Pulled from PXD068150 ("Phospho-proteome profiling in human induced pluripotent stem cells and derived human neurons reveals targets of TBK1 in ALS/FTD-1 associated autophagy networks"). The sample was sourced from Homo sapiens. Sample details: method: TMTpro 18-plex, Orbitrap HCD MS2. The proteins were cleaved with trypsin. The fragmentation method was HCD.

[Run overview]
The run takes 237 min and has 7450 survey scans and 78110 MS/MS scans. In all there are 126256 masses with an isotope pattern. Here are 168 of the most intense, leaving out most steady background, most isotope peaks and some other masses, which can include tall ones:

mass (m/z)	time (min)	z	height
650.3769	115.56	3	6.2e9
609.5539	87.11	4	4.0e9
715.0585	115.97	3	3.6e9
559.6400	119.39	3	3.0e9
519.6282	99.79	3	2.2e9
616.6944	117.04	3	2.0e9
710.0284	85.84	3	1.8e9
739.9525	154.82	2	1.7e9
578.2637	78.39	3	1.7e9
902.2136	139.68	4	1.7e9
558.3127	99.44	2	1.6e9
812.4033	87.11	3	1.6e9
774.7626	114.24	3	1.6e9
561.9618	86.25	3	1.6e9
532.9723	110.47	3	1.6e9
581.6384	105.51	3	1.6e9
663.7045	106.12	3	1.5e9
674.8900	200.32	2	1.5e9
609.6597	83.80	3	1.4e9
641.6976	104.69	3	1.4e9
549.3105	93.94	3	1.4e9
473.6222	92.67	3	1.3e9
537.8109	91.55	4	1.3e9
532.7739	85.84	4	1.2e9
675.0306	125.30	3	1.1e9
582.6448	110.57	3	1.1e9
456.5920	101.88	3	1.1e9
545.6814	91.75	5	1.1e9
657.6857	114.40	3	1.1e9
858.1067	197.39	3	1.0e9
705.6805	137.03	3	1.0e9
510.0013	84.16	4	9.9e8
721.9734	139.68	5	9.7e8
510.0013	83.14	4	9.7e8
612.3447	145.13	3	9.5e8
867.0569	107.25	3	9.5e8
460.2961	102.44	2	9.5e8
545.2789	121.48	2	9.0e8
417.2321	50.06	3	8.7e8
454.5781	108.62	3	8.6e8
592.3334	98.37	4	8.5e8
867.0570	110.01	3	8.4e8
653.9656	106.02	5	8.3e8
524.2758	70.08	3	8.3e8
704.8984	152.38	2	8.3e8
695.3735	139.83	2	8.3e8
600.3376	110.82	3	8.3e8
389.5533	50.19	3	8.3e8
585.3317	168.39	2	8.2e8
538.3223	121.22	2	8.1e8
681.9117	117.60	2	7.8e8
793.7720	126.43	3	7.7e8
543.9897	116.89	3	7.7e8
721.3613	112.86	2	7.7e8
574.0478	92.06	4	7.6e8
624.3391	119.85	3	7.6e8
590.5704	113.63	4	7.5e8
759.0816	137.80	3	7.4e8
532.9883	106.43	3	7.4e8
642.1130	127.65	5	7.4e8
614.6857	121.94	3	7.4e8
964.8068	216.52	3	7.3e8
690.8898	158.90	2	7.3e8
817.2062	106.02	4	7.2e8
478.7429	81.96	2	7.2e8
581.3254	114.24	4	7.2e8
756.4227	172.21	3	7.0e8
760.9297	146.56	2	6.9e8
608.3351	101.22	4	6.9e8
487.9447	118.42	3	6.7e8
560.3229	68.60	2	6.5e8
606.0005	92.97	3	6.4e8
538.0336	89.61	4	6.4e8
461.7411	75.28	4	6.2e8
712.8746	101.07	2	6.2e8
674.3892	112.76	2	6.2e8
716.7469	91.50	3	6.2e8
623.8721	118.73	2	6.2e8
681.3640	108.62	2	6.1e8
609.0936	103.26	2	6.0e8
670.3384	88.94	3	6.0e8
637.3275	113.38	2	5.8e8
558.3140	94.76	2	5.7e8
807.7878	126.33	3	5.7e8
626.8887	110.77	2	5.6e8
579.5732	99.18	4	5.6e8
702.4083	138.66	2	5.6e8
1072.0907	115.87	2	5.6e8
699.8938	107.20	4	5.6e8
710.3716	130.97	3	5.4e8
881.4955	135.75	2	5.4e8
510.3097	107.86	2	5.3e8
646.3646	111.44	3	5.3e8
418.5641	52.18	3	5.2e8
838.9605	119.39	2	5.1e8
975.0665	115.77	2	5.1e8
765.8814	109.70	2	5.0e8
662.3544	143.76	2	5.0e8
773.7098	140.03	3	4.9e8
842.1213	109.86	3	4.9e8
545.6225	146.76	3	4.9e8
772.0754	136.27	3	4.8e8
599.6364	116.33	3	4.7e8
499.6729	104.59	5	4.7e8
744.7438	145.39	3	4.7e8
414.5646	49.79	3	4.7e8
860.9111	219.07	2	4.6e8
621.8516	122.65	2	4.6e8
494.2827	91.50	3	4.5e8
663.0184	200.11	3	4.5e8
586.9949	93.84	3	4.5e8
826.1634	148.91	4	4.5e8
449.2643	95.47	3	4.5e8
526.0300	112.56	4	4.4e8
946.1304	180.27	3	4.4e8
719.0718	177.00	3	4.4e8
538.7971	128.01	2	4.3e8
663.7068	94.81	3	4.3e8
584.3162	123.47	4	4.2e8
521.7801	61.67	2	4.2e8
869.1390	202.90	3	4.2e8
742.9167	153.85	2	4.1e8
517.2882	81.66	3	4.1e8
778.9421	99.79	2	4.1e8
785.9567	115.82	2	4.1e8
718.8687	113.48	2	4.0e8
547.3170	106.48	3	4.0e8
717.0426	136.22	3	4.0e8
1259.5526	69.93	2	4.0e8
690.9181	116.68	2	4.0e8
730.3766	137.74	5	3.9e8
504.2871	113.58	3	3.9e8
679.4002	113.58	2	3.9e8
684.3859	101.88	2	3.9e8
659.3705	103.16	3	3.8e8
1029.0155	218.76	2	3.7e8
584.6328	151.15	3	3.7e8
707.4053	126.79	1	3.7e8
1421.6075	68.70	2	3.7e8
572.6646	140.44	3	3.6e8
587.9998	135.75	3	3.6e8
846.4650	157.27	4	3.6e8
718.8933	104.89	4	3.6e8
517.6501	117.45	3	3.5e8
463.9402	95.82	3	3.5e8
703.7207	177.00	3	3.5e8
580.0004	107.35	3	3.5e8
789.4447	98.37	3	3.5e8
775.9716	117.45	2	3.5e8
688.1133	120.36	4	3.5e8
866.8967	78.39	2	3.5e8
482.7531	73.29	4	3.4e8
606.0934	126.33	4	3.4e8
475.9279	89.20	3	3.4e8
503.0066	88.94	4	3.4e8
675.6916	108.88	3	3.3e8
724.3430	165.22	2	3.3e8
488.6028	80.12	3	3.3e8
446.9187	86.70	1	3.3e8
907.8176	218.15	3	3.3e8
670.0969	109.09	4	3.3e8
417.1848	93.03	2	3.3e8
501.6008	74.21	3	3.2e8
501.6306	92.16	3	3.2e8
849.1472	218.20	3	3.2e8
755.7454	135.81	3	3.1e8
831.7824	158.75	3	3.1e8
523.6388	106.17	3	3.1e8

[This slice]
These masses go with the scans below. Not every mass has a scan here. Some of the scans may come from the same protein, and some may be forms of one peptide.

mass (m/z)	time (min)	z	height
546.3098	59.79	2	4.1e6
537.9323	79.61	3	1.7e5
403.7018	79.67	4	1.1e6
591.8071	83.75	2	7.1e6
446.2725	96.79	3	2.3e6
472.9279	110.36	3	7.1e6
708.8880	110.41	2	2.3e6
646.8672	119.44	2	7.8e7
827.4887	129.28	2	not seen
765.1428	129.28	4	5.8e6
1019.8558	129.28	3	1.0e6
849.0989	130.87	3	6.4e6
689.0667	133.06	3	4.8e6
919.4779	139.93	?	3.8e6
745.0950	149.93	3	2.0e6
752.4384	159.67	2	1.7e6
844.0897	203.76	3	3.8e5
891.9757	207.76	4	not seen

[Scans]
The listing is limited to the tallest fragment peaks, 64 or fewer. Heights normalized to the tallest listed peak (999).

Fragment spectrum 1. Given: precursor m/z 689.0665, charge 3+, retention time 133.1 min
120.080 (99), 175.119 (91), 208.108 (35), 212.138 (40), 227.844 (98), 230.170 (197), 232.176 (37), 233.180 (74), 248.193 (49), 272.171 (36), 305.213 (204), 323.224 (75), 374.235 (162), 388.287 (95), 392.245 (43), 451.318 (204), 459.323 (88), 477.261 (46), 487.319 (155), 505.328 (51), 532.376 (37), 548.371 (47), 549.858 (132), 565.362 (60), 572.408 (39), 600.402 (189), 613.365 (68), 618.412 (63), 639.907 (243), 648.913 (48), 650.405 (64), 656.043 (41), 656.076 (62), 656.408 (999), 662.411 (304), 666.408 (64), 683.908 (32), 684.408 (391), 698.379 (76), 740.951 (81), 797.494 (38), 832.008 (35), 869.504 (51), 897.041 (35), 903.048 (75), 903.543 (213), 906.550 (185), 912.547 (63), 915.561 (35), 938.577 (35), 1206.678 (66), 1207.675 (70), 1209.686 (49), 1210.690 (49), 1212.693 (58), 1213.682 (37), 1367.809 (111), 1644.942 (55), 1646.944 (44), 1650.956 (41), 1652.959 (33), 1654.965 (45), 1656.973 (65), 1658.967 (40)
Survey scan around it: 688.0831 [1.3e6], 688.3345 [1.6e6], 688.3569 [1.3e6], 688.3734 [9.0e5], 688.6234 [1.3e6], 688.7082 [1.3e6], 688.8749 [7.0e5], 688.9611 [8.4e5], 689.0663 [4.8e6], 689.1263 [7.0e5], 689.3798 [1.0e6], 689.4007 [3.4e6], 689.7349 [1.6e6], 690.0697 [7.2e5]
Proposed sequence: [+304.2071]-S[+79.9663]ILPGDK[+304.2071]TNK[+304.2071] (prob. 99%)
Peak assignments: 451.318 [y1], 565.362 [y2], 666.408 [y3], 549.858 [y4 2+], 1367.809 [y7], 684.408 [y7 2+], 740.951 [y8 2+], 797.494 [y9 2+], 698.379 [b3], 487.319 [b2-H3PO4], 600.402 [b3-H3PO4], 869.504 [b6-H3PO4], 656.408 [p-H3PO4 3+], 305.213 [intact tag]

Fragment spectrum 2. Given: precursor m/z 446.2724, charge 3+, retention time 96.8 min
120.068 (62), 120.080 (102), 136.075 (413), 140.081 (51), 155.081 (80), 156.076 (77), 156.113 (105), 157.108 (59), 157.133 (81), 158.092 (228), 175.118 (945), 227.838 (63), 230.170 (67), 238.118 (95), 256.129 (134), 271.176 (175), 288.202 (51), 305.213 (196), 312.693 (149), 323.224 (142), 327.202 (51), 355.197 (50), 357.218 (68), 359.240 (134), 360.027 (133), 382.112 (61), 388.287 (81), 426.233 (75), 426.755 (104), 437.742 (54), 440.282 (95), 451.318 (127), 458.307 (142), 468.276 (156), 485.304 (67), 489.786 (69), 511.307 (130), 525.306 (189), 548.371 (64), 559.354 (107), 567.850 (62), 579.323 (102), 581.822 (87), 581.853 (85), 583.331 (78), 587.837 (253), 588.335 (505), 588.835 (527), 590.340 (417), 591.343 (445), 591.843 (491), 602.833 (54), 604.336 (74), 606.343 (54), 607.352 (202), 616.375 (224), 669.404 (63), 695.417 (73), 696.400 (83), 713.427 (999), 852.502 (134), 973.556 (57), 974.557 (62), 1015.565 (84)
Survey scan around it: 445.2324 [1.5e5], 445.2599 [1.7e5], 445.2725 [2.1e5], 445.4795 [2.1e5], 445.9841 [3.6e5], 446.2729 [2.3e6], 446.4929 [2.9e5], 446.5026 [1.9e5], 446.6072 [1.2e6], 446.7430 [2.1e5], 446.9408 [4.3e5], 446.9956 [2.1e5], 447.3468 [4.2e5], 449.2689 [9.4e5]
Proposed sequence: [+304.2071]-YRPGTVALR (prob. 99%)
Peak assignments: 175.118 [y1], 288.202 [y2], 359.240 [y3], 458.307 [y4], 559.354 [y5], 616.375 [y6], 713.427 [y7], 357.218 [y7 2+], 468.276 [b1], 312.693 [b2 2+], 489.786 [b6 2+], 525.306 [b7 2+], 581.853 [b8 2+], 157.108 [y1-H2O], 158.092 [y1-NH3], 271.176 [y2-NH3], 695.417 [y7-H2O], 696.400 [y7-NH3], 852.502 [y8-NH3], 426.755 [y8-NH3 2+], 607.352 [b2-NH3], 440.282 [a1], 155.081 [PG internal], 238.118 [PGT-H2O internal], 256.129 [PGT internal], 355.197 [PGTV internal], 426.233 [PGTVA internal], 136.075 [immonium Y], 305.213 [intact tag]

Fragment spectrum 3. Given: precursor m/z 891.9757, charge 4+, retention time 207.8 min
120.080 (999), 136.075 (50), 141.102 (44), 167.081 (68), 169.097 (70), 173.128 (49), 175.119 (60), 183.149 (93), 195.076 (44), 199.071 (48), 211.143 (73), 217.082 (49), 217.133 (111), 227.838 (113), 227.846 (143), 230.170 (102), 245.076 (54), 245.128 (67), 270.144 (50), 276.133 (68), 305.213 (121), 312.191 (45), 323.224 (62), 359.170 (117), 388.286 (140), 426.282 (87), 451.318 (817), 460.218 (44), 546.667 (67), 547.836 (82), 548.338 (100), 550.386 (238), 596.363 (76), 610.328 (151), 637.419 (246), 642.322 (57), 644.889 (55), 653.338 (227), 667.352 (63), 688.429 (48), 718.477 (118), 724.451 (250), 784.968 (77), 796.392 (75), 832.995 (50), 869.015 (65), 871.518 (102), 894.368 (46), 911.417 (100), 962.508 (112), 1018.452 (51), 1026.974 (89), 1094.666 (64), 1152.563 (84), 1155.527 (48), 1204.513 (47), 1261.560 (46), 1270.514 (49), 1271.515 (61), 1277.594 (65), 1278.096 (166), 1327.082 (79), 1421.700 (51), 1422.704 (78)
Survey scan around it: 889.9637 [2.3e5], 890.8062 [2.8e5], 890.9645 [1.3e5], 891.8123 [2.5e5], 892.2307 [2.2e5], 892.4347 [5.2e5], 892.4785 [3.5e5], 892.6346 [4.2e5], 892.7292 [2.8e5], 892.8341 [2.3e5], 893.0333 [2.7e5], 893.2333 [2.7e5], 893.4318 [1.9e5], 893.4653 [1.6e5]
Proposed sequence: not identified

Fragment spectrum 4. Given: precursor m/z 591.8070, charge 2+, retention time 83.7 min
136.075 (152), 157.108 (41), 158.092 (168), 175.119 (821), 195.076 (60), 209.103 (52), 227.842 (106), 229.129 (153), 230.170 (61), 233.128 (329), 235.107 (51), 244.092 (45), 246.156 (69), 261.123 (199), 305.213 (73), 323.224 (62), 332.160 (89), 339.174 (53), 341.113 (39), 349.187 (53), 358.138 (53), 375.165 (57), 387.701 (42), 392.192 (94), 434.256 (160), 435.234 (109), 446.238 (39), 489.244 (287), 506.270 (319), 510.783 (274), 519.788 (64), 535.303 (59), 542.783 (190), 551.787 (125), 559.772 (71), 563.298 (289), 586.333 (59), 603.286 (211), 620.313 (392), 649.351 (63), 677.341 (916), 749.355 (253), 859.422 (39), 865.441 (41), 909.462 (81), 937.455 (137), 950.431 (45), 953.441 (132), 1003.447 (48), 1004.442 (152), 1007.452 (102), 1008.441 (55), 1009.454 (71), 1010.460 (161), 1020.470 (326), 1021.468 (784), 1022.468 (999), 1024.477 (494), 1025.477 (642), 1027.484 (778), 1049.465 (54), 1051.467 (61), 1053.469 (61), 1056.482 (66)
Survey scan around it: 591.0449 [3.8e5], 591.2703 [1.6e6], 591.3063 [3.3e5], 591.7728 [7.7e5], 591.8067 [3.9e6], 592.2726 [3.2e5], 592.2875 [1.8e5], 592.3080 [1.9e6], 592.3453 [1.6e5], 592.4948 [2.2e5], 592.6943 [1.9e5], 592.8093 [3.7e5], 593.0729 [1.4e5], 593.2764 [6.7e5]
Proposed sequence: [+304.2071]-EENPYAR (prob. 99%)
Peak assignments: 175.119 [y1], 246.156 [y2], 506.270 [y4], 620.313 [y5], 749.355 [y6], 434.256 [b1], 563.298 [b2], 677.341 [b3], 937.455 [b5], 157.108 [y1-H2O], 158.092 [y1-NH3], 229.129 [y2-NH3], 392.192 [y3-NH3], 489.244 [y4-NH3], 603.286 [y5-NH3], 535.303 [a2], 649.351 [a3], 909.462 [a5], 332.160 [PYA internal], 375.165 [NPY internal], 136.075 [immonium Y], 305.213 [intact tag]

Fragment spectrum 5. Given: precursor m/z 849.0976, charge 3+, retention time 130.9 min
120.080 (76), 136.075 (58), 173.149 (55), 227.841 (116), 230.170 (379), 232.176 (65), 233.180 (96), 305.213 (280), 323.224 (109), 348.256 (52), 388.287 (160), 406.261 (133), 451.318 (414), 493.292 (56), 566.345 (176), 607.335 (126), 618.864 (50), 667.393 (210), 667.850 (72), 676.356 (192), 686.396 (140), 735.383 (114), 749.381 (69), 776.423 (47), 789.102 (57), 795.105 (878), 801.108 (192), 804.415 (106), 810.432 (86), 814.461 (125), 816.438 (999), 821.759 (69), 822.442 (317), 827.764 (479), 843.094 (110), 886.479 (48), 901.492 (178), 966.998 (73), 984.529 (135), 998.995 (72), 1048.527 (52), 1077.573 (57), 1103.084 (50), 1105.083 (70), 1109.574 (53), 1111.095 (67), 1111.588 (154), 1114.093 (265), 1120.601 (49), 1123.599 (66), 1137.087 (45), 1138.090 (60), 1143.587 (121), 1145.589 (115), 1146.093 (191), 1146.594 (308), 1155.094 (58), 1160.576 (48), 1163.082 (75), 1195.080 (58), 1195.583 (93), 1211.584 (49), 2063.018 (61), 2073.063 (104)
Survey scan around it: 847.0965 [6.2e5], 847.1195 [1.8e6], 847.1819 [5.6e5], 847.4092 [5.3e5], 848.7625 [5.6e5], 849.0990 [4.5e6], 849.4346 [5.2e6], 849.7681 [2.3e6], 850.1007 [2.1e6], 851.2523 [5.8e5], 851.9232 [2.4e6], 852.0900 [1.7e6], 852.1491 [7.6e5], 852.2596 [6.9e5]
Proposed sequence: [+304.2071]-TSNS[+79.9663]QK[+304.2071]YM[+15.9949]SFTDK[+304.2071] (prob. 99%)
Peak assignments: 451.318 [y1], 566.345 [y2], 667.393 [y3], 814.461 [y4], 901.492 [y5], 1048.527 [y6], 1211.584 [y7], 822.442 [y8 2+], 886.479 [y9 2+], 406.261 [b1], 493.292 [b2], 607.335 [b3], 667.850 [b6 2+], 749.381 [b7 2+], 984.529 [y6-CH4SO], 676.356 [b4-H3PO4], 804.415 [b5-H3PO4], 618.864 [b6-H3PO4 2+], 998.995 [b12-H3PO4 2+], 816.438 [p-H3PO4 3+], 827.764 [p-CH4SO 3+], 843.094 [p-H2O 3+], 120.080 [immonium F], 136.075 [immonium Y], 305.213 [intact tag]

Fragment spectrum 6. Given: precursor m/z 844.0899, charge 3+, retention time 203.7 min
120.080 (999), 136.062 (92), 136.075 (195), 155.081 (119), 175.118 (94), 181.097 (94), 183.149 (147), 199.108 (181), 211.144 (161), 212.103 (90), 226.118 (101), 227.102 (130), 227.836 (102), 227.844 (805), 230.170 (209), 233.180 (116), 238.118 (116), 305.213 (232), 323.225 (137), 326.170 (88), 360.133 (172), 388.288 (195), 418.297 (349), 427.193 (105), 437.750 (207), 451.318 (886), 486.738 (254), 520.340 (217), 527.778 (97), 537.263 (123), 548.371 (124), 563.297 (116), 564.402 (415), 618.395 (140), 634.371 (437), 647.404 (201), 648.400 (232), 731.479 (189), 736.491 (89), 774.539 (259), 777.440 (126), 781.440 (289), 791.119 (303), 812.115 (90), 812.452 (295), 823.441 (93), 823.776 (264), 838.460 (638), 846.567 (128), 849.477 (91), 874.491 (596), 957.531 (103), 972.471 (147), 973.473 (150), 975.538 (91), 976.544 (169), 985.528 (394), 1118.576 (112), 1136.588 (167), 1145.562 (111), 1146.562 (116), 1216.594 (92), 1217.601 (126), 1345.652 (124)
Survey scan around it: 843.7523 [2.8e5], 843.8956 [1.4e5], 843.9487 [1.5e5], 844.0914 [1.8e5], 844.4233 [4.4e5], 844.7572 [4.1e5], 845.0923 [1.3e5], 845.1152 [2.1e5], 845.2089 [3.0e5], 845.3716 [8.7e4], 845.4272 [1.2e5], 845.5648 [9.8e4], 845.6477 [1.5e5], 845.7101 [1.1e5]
Proposed sequence: [+304.2071]-LTDFGFC[+57.0215]AQITPEQS[+79.9663]K[+304.2071] (prob. 99%)
Peak assignments: 451.318 [y1], 972.471 [y5], 486.738 [y5 2+], 537.263 [y6 2+], 418.297 [b1], 634.371 [b3], 781.440 [b4], 838.460 [b5], 985.528 [b6], 1145.562 [b7], 1216.594 [b8], 520.340 [y2-H3PO4], 648.400 [y3-H3PO4], 777.440 [y4-H3PO4], 874.491 [y5-H3PO4], 437.750 [y5-H3PO4 2+], 975.538 [y6-H3PO4], 957.531 [a6], 181.097 [TP-H2O internal], 199.108 [TP internal], 227.102 [PE internal], 360.133 [C[+57.0215]AQ internal], 120.080 [immonium F], 305.213 [intact tag], 973.473 [y5 isotope], 1146.562 [b7 isotope], 1217.601 [b8 isotope]

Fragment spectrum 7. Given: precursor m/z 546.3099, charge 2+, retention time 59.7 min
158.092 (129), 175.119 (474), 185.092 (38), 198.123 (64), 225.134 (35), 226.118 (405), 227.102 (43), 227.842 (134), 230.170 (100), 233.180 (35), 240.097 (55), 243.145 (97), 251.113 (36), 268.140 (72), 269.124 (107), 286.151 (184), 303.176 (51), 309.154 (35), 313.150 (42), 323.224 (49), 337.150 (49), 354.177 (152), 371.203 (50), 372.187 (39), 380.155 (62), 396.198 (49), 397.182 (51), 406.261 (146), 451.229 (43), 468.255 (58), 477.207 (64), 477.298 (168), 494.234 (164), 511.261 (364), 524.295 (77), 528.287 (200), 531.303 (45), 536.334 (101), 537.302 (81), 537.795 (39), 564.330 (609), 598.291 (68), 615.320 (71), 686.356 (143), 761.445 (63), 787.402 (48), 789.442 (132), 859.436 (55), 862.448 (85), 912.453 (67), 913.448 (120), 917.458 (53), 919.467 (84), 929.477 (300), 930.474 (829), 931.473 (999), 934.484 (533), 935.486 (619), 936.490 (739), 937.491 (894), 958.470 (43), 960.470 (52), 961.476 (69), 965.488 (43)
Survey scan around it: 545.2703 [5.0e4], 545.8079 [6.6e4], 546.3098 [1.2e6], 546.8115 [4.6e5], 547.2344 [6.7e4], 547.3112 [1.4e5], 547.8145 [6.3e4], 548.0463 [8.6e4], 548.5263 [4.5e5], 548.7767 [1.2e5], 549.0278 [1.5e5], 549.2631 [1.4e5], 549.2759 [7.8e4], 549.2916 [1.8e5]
Proposed sequence: [+304.2071]-TASPQQR (prob. 99%)
Peak assignments: 175.119 [y1], 303.176 [y2], 528.287 [y4], 615.320 [y5], 686.356 [y6], 406.261 [b1], 477.298 [b2], 564.330 [b3], 789.442 [b5], 158.092 [y1-NH3], 286.151 [y2-NH3], 511.261 [y4-NH3], 598.291 [y5-NH3], 536.334 [a3], 761.445 [a5], 537.302 [p-H2O 2+], 537.795 [p-NH3 2+], 313.150 [SPQ internal], 354.177 [PQQ internal]

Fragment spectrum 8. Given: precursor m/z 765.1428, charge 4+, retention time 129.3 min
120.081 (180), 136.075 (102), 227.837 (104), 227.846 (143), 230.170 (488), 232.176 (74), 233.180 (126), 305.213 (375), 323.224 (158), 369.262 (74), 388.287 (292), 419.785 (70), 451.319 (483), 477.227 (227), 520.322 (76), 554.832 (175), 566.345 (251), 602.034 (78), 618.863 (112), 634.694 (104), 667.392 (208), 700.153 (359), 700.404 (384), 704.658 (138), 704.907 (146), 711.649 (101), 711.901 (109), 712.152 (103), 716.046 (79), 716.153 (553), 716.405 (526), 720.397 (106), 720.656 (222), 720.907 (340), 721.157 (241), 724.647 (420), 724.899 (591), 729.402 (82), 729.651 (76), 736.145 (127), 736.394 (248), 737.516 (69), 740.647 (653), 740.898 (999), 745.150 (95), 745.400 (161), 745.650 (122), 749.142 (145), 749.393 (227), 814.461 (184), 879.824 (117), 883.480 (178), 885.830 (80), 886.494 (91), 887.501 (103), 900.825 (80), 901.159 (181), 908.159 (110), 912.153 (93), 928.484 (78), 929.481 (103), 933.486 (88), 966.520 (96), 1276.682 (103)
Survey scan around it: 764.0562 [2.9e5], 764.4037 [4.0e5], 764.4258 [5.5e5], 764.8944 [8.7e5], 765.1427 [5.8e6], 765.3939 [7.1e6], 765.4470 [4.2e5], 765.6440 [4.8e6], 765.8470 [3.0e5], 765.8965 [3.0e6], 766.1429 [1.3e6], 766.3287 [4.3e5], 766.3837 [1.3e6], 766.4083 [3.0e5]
Compared with scan 5, the neutral mass is about 512.27 Da heavier. Shared peaks include that scan's y1, y2, y3 and y4.
Proposed sequence: [+304.2071]-K[+304.2071]TSNS[+79.9663]QK[+304.2071]YM[+15.9949]S[+79.9663]FTDK[+304.2071] (prob. 90%); else [+304.2071]-K[+304.2071]TS[+79.9663]NSQK[+304.2071]YM[+15.9949]S[+79.9663]FTDK[+304.2071] (prob. 5%)
The peaks do not settle the modification site.
Peak assignments for the leading candidate: 451.319 [y1], 566.345 [y2], 667.392 [y3], 814.461 [y4], 737.516 [b1], 369.262 [b1 2+], 419.785 [b2 2+], 520.322 [b4 2+], 883.480 [y5-H3PO4], 554.832 [b5-H3PO4 2+], 618.863 [b6-H3PO4 2+], 740.647 [p-H3PO4 4+], 749.142 [p-CH4SO 4+], 120.081 [immonium F], 136.075 [immonium Y], 305.213 [intact tag], 740.898 [p-H3PO4 4+ isotope], 749.393 [p-CH4SO 4+ isotope]

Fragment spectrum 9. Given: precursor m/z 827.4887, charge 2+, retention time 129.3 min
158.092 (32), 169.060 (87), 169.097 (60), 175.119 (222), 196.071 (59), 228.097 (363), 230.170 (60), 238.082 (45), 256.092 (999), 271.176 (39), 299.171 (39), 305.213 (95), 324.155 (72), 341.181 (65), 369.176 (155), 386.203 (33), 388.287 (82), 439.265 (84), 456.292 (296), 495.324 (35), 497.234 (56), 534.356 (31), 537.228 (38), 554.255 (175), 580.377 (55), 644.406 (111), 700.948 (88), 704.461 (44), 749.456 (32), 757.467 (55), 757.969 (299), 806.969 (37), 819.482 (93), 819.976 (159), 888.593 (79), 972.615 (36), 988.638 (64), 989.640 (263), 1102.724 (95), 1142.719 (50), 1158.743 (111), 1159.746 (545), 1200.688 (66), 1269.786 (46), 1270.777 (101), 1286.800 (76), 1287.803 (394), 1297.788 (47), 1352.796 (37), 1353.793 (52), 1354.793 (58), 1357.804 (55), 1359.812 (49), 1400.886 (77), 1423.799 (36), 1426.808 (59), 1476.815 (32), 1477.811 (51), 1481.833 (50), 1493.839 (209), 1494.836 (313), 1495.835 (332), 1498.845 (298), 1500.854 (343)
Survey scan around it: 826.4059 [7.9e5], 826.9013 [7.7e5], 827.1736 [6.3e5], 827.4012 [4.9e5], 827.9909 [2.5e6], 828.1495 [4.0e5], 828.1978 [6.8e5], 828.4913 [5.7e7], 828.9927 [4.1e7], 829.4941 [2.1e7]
Proposed sequence: unassigned

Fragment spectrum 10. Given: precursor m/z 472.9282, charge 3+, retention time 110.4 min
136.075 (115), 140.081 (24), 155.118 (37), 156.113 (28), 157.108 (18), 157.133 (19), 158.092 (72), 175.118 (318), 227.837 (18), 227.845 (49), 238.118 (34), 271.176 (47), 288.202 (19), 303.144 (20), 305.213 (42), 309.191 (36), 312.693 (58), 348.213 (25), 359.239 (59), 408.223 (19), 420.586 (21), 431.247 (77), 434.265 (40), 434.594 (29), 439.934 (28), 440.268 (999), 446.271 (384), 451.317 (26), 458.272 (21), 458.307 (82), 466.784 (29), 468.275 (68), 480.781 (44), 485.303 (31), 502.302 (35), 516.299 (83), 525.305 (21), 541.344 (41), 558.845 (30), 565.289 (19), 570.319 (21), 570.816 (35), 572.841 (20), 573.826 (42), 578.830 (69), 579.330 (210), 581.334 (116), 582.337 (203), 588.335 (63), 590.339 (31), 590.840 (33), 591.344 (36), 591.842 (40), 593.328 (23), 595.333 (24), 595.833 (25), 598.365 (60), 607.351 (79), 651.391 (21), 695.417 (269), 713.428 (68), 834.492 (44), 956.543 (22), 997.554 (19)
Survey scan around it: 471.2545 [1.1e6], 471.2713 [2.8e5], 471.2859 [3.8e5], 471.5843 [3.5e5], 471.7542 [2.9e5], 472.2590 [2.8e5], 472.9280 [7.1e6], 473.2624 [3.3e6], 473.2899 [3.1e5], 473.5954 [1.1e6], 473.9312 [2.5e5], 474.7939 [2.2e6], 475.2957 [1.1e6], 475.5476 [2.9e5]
Against scan 2, the neutral mass is about 79.97 Da heavier. Shared peaks include scan 2's b1, b2 2+, y1, y2, y3 and y4. Moved by the same mass, divided by the ion's charge: scan 2's b7 2+ to 565.289.
Proposed sequence: [+304.2071]-YRPGT[+79.9663]VALR (prob. 99%)
Peak assignments: 175.118 [y1], 288.202 [y2], 359.239 [y3], 458.307 [y4], 468.275 [b1], 312.693 [b2 2+], 565.289 [b7 2+], 157.108 [y1-H2O], 158.092 [y1-NH3], 271.176 [y2-NH3], 541.344 [y5-H3PO4], 598.365 [y6-H3PO4], 695.417 [y7-H3PO4], 348.213 [y7-H3PO4 2+], 607.351 [b2-NH3], 431.247 [b5-H3PO4 2+], 480.781 [b6-H3PO4 2+], 516.299 [b7-H3PO4 2+], 572.841 [b8-H3PO4 2+], 440.268 [p-H3PO4 3+], 136.075 [immonium Y], 305.213 [intact tag]

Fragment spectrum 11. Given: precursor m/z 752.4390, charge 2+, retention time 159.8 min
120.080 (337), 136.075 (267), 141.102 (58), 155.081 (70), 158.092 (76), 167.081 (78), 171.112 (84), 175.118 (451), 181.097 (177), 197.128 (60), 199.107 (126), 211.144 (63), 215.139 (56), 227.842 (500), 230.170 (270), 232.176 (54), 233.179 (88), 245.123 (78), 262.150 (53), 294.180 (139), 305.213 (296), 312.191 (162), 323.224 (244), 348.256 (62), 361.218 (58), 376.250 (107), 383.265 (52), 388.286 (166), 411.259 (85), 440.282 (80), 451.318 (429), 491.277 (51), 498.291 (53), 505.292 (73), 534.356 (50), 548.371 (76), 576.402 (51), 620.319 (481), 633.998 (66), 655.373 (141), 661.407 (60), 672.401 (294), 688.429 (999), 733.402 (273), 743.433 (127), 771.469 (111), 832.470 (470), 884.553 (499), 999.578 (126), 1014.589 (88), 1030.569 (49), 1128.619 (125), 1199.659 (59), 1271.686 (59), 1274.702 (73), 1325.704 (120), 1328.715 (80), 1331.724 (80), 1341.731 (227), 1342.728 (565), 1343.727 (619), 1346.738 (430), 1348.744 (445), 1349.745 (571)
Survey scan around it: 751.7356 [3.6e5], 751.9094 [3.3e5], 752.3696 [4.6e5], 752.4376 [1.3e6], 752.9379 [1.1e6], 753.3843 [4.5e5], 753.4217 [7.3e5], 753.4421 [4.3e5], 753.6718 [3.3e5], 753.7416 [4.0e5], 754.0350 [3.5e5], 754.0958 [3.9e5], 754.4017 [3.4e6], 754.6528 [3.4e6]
Proposed sequence: [+304.2071]-AEDLVPTLVSR (prob. 99%)
Peak assignments: 175.118 [y1], 262.150 [y2], 361.218 [y3], 672.401 [y6], 771.469 [y7], 884.553 [y8], 999.578 [y9], 1128.619 [y10], 376.250 [b1], 505.292 [b2], 620.319 [b3], 733.402 [b4], 832.470 [b5], 1030.569 [b7], 158.092 [y1-NH3], 245.123 [y2-NH3], 655.373 [y6-NH3], 348.256 [a1], 743.433 [p-H2O 2+], 294.180 [PTL-H2O internal], 312.191 [PTL internal], 411.259 [LVPT internal], 498.291 [PTLVS internal], 305.213 [intact tag]

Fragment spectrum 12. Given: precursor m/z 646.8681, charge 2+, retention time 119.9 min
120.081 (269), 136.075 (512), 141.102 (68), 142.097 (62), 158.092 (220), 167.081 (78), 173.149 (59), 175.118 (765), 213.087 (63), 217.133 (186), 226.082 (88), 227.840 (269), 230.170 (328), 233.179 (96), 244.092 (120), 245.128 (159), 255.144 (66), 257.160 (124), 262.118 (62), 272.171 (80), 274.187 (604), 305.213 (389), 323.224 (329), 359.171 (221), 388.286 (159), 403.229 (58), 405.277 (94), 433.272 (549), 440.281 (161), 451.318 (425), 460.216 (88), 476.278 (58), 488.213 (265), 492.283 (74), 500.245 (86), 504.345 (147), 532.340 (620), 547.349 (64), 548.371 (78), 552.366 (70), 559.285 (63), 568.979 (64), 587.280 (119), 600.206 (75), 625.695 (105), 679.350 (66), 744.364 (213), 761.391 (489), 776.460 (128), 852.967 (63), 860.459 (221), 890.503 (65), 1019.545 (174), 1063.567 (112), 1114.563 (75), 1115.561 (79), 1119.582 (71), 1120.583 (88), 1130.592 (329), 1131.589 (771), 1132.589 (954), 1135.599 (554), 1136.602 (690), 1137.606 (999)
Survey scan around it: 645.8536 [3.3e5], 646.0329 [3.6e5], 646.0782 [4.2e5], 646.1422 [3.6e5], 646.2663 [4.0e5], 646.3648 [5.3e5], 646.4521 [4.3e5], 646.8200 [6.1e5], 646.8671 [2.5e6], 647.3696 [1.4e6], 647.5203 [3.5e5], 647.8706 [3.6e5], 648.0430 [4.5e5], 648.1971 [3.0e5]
Proposed sequence: [+304.2071]-QVPFNEVR (prob. 99%)
Peak assignments: 175.118 [y1], 274.187 [y2], 403.229 [y3], 761.391 [y6], 860.459 [y7], 433.272 [b1], 532.340 [b2], 776.460 [b4], 890.503 [b5], 1019.545 [b6], 158.092 [y1-NH3], 257.160 [y2-NH3], 500.245 [y4-NH3], 744.364 [y6-NH3], 405.277 [a1], 504.345 [a2], 359.171 [PFN internal], 488.213 [PFNE internal], 587.280 [PFNEV internal], 120.081 [immonium F], 305.213 [intact tag]

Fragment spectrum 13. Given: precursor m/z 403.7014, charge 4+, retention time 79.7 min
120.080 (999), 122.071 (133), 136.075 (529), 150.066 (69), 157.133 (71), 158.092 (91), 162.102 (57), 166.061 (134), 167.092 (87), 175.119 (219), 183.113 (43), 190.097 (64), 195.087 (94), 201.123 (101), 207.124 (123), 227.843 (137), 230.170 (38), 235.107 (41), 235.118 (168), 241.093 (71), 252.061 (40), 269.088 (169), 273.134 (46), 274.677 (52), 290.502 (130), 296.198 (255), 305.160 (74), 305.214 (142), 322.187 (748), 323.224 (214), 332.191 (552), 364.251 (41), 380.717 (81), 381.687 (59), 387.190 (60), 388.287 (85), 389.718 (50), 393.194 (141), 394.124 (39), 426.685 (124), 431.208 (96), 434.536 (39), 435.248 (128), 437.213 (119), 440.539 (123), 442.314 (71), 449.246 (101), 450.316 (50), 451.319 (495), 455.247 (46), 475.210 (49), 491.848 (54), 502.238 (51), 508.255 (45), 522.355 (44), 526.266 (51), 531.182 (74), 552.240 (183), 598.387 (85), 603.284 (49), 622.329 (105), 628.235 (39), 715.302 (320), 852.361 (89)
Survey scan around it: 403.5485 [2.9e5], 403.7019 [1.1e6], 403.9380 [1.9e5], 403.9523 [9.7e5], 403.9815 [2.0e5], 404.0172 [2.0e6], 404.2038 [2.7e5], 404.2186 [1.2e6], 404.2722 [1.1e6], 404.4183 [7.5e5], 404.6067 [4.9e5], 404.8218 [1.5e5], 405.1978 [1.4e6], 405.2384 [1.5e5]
Proposed sequence: [+304.2071]-SRDPHYDDFR (prob. 99%)
Peak assignments: 175.119 [y1], 322.187 [y2], 437.213 [y3], 552.240 [y4], 715.302 [y5], 852.361 [y6], 426.685 [y6 2+], 475.210 [y7 2+], 274.677 [b2 2+], 332.191 [b3 2+], 380.717 [b4 2+], 449.246 [b5 2+], 158.092 [y1-NH3], 305.160 [y2-NH3], 364.251 [a1], 207.124 [PH-CO internal], 235.118 [PH internal], 394.124 [YDD internal], 531.182 [HYDD internal], 628.235 [PHYDD internal], 120.080 [immonium F], 136.075 [immonium Y], 305.214 [intact tag]

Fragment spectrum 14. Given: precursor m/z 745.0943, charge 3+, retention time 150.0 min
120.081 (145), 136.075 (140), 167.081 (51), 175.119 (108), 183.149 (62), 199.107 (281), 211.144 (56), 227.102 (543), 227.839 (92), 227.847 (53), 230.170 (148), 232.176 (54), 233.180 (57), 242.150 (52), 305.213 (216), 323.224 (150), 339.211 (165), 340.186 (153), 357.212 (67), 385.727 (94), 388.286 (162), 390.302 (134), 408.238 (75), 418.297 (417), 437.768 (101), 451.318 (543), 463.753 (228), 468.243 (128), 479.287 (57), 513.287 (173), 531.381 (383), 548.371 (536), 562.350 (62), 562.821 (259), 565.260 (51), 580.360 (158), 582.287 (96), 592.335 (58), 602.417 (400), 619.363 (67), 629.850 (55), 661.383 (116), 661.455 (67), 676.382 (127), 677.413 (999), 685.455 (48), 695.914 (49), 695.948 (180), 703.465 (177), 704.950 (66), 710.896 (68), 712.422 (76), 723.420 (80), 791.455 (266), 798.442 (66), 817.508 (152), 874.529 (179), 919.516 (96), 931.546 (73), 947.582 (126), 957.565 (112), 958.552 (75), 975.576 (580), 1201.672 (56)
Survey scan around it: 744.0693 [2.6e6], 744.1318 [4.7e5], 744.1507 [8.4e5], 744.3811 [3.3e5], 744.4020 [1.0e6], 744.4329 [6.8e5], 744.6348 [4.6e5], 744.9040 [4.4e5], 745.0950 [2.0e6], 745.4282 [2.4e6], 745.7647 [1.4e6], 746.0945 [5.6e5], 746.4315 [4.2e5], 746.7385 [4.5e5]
Proposed sequence: [+304.2071]-LIATNGTPELQNPEK[+304.2071] (prob. 99%)
Peak assignments: 451.318 [y1], 580.360 [y2], 677.413 [y3], 339.211 [y3 2+], 791.455 [y4], 919.516 [y5], 629.850 [y8 2+], 418.297 [b1], 531.381 [b2], 602.417 [b3], 703.465 [b4], 817.508 [b5], 874.529 [b6], 975.576 [b7], 1201.672 [b9], 562.350 [y2-H2O], 685.455 [b4-H2O], 957.565 [b7-H2O], 958.552 [b7-NH3], 390.302 [a1], 947.582 [a7], 199.107 [TP internal], 227.102 [PE internal], 242.150 [LQ internal], 340.186 [PEL internal], 468.243 [PELQ internal], 582.287 [PELQN internal], 305.213 [intact tag]

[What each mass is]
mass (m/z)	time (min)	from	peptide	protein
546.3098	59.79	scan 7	[+304.2071]-TASPQQR	CNOT1
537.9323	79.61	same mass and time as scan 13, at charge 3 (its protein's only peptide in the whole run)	[+304.2071]-SRDPHYDDFR	LSR (rests on one peptide)
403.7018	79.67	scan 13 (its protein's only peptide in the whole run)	[+304.2071]-SRDPHYDDFR	LSR (rests on one peptide)
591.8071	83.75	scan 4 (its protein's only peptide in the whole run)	[+304.2071]-EENPYAR	PTTG1IP (rests on one peptide)
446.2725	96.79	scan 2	[+304.2071]-YRPGTVALR	H3-3A (or a close relative)
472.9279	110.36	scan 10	[+304.2071]-YRPGT[+79.9663]VALR	H3-3A (or a close relative)
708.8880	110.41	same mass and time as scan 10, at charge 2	[+304.2071]-YRPGT[+79.9663]VALR	H3-3A (or a close relative)
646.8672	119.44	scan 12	[+304.2071]-QVPFNEVR	FXR1
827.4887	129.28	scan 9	unlabelled	-
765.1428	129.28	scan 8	[+304.2071]-K[+304.2071]TSNS[+79.9663]QK[+304.2071]YM[+15.9949]S[+79.9663]FTDK[+304.2071] (site uncertain)	PAK1
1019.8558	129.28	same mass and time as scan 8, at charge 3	[+304.2071]-K[+304.2071]TSNS[+79.9663]QK[+304.2071]YM[+15.9949]S[+79.9663]FTDK[+304.2071] (site uncertain)	PAK1
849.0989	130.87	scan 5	[+304.2071]-TSNS[+79.9663]QK[+304.2071]YM[+15.9949]SFTDK[+304.2071]	PAK1
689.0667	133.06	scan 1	[+304.2071]-S[+79.9663]ILPGDK[+304.2071]TNK[+304.2071]	PAK1
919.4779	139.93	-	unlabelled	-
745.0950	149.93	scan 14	[+304.2071]-LIATNGTPELQNPEK[+304.2071]	PAK1 (or a close relative)
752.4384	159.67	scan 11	[+304.2071]-AEDLVPTLVSR	TRMT2A
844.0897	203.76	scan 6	[+304.2071]-LTDFGFC[+57.0215]AQITPEQS[+79.9663]K[+304.2071]	PAK1 (or a close relative)
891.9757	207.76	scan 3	unlabelled	-

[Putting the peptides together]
- Scans 1, 5, 6, 8 and 14: 5 peptides of Serine/threonine-protein kinase PAK 1 (PAK1, Q13153). These scans cover residues 57-66, 135-148, 405-420 and 475-489 of its 545 residues. 2 of the peptides could also come from a close relative.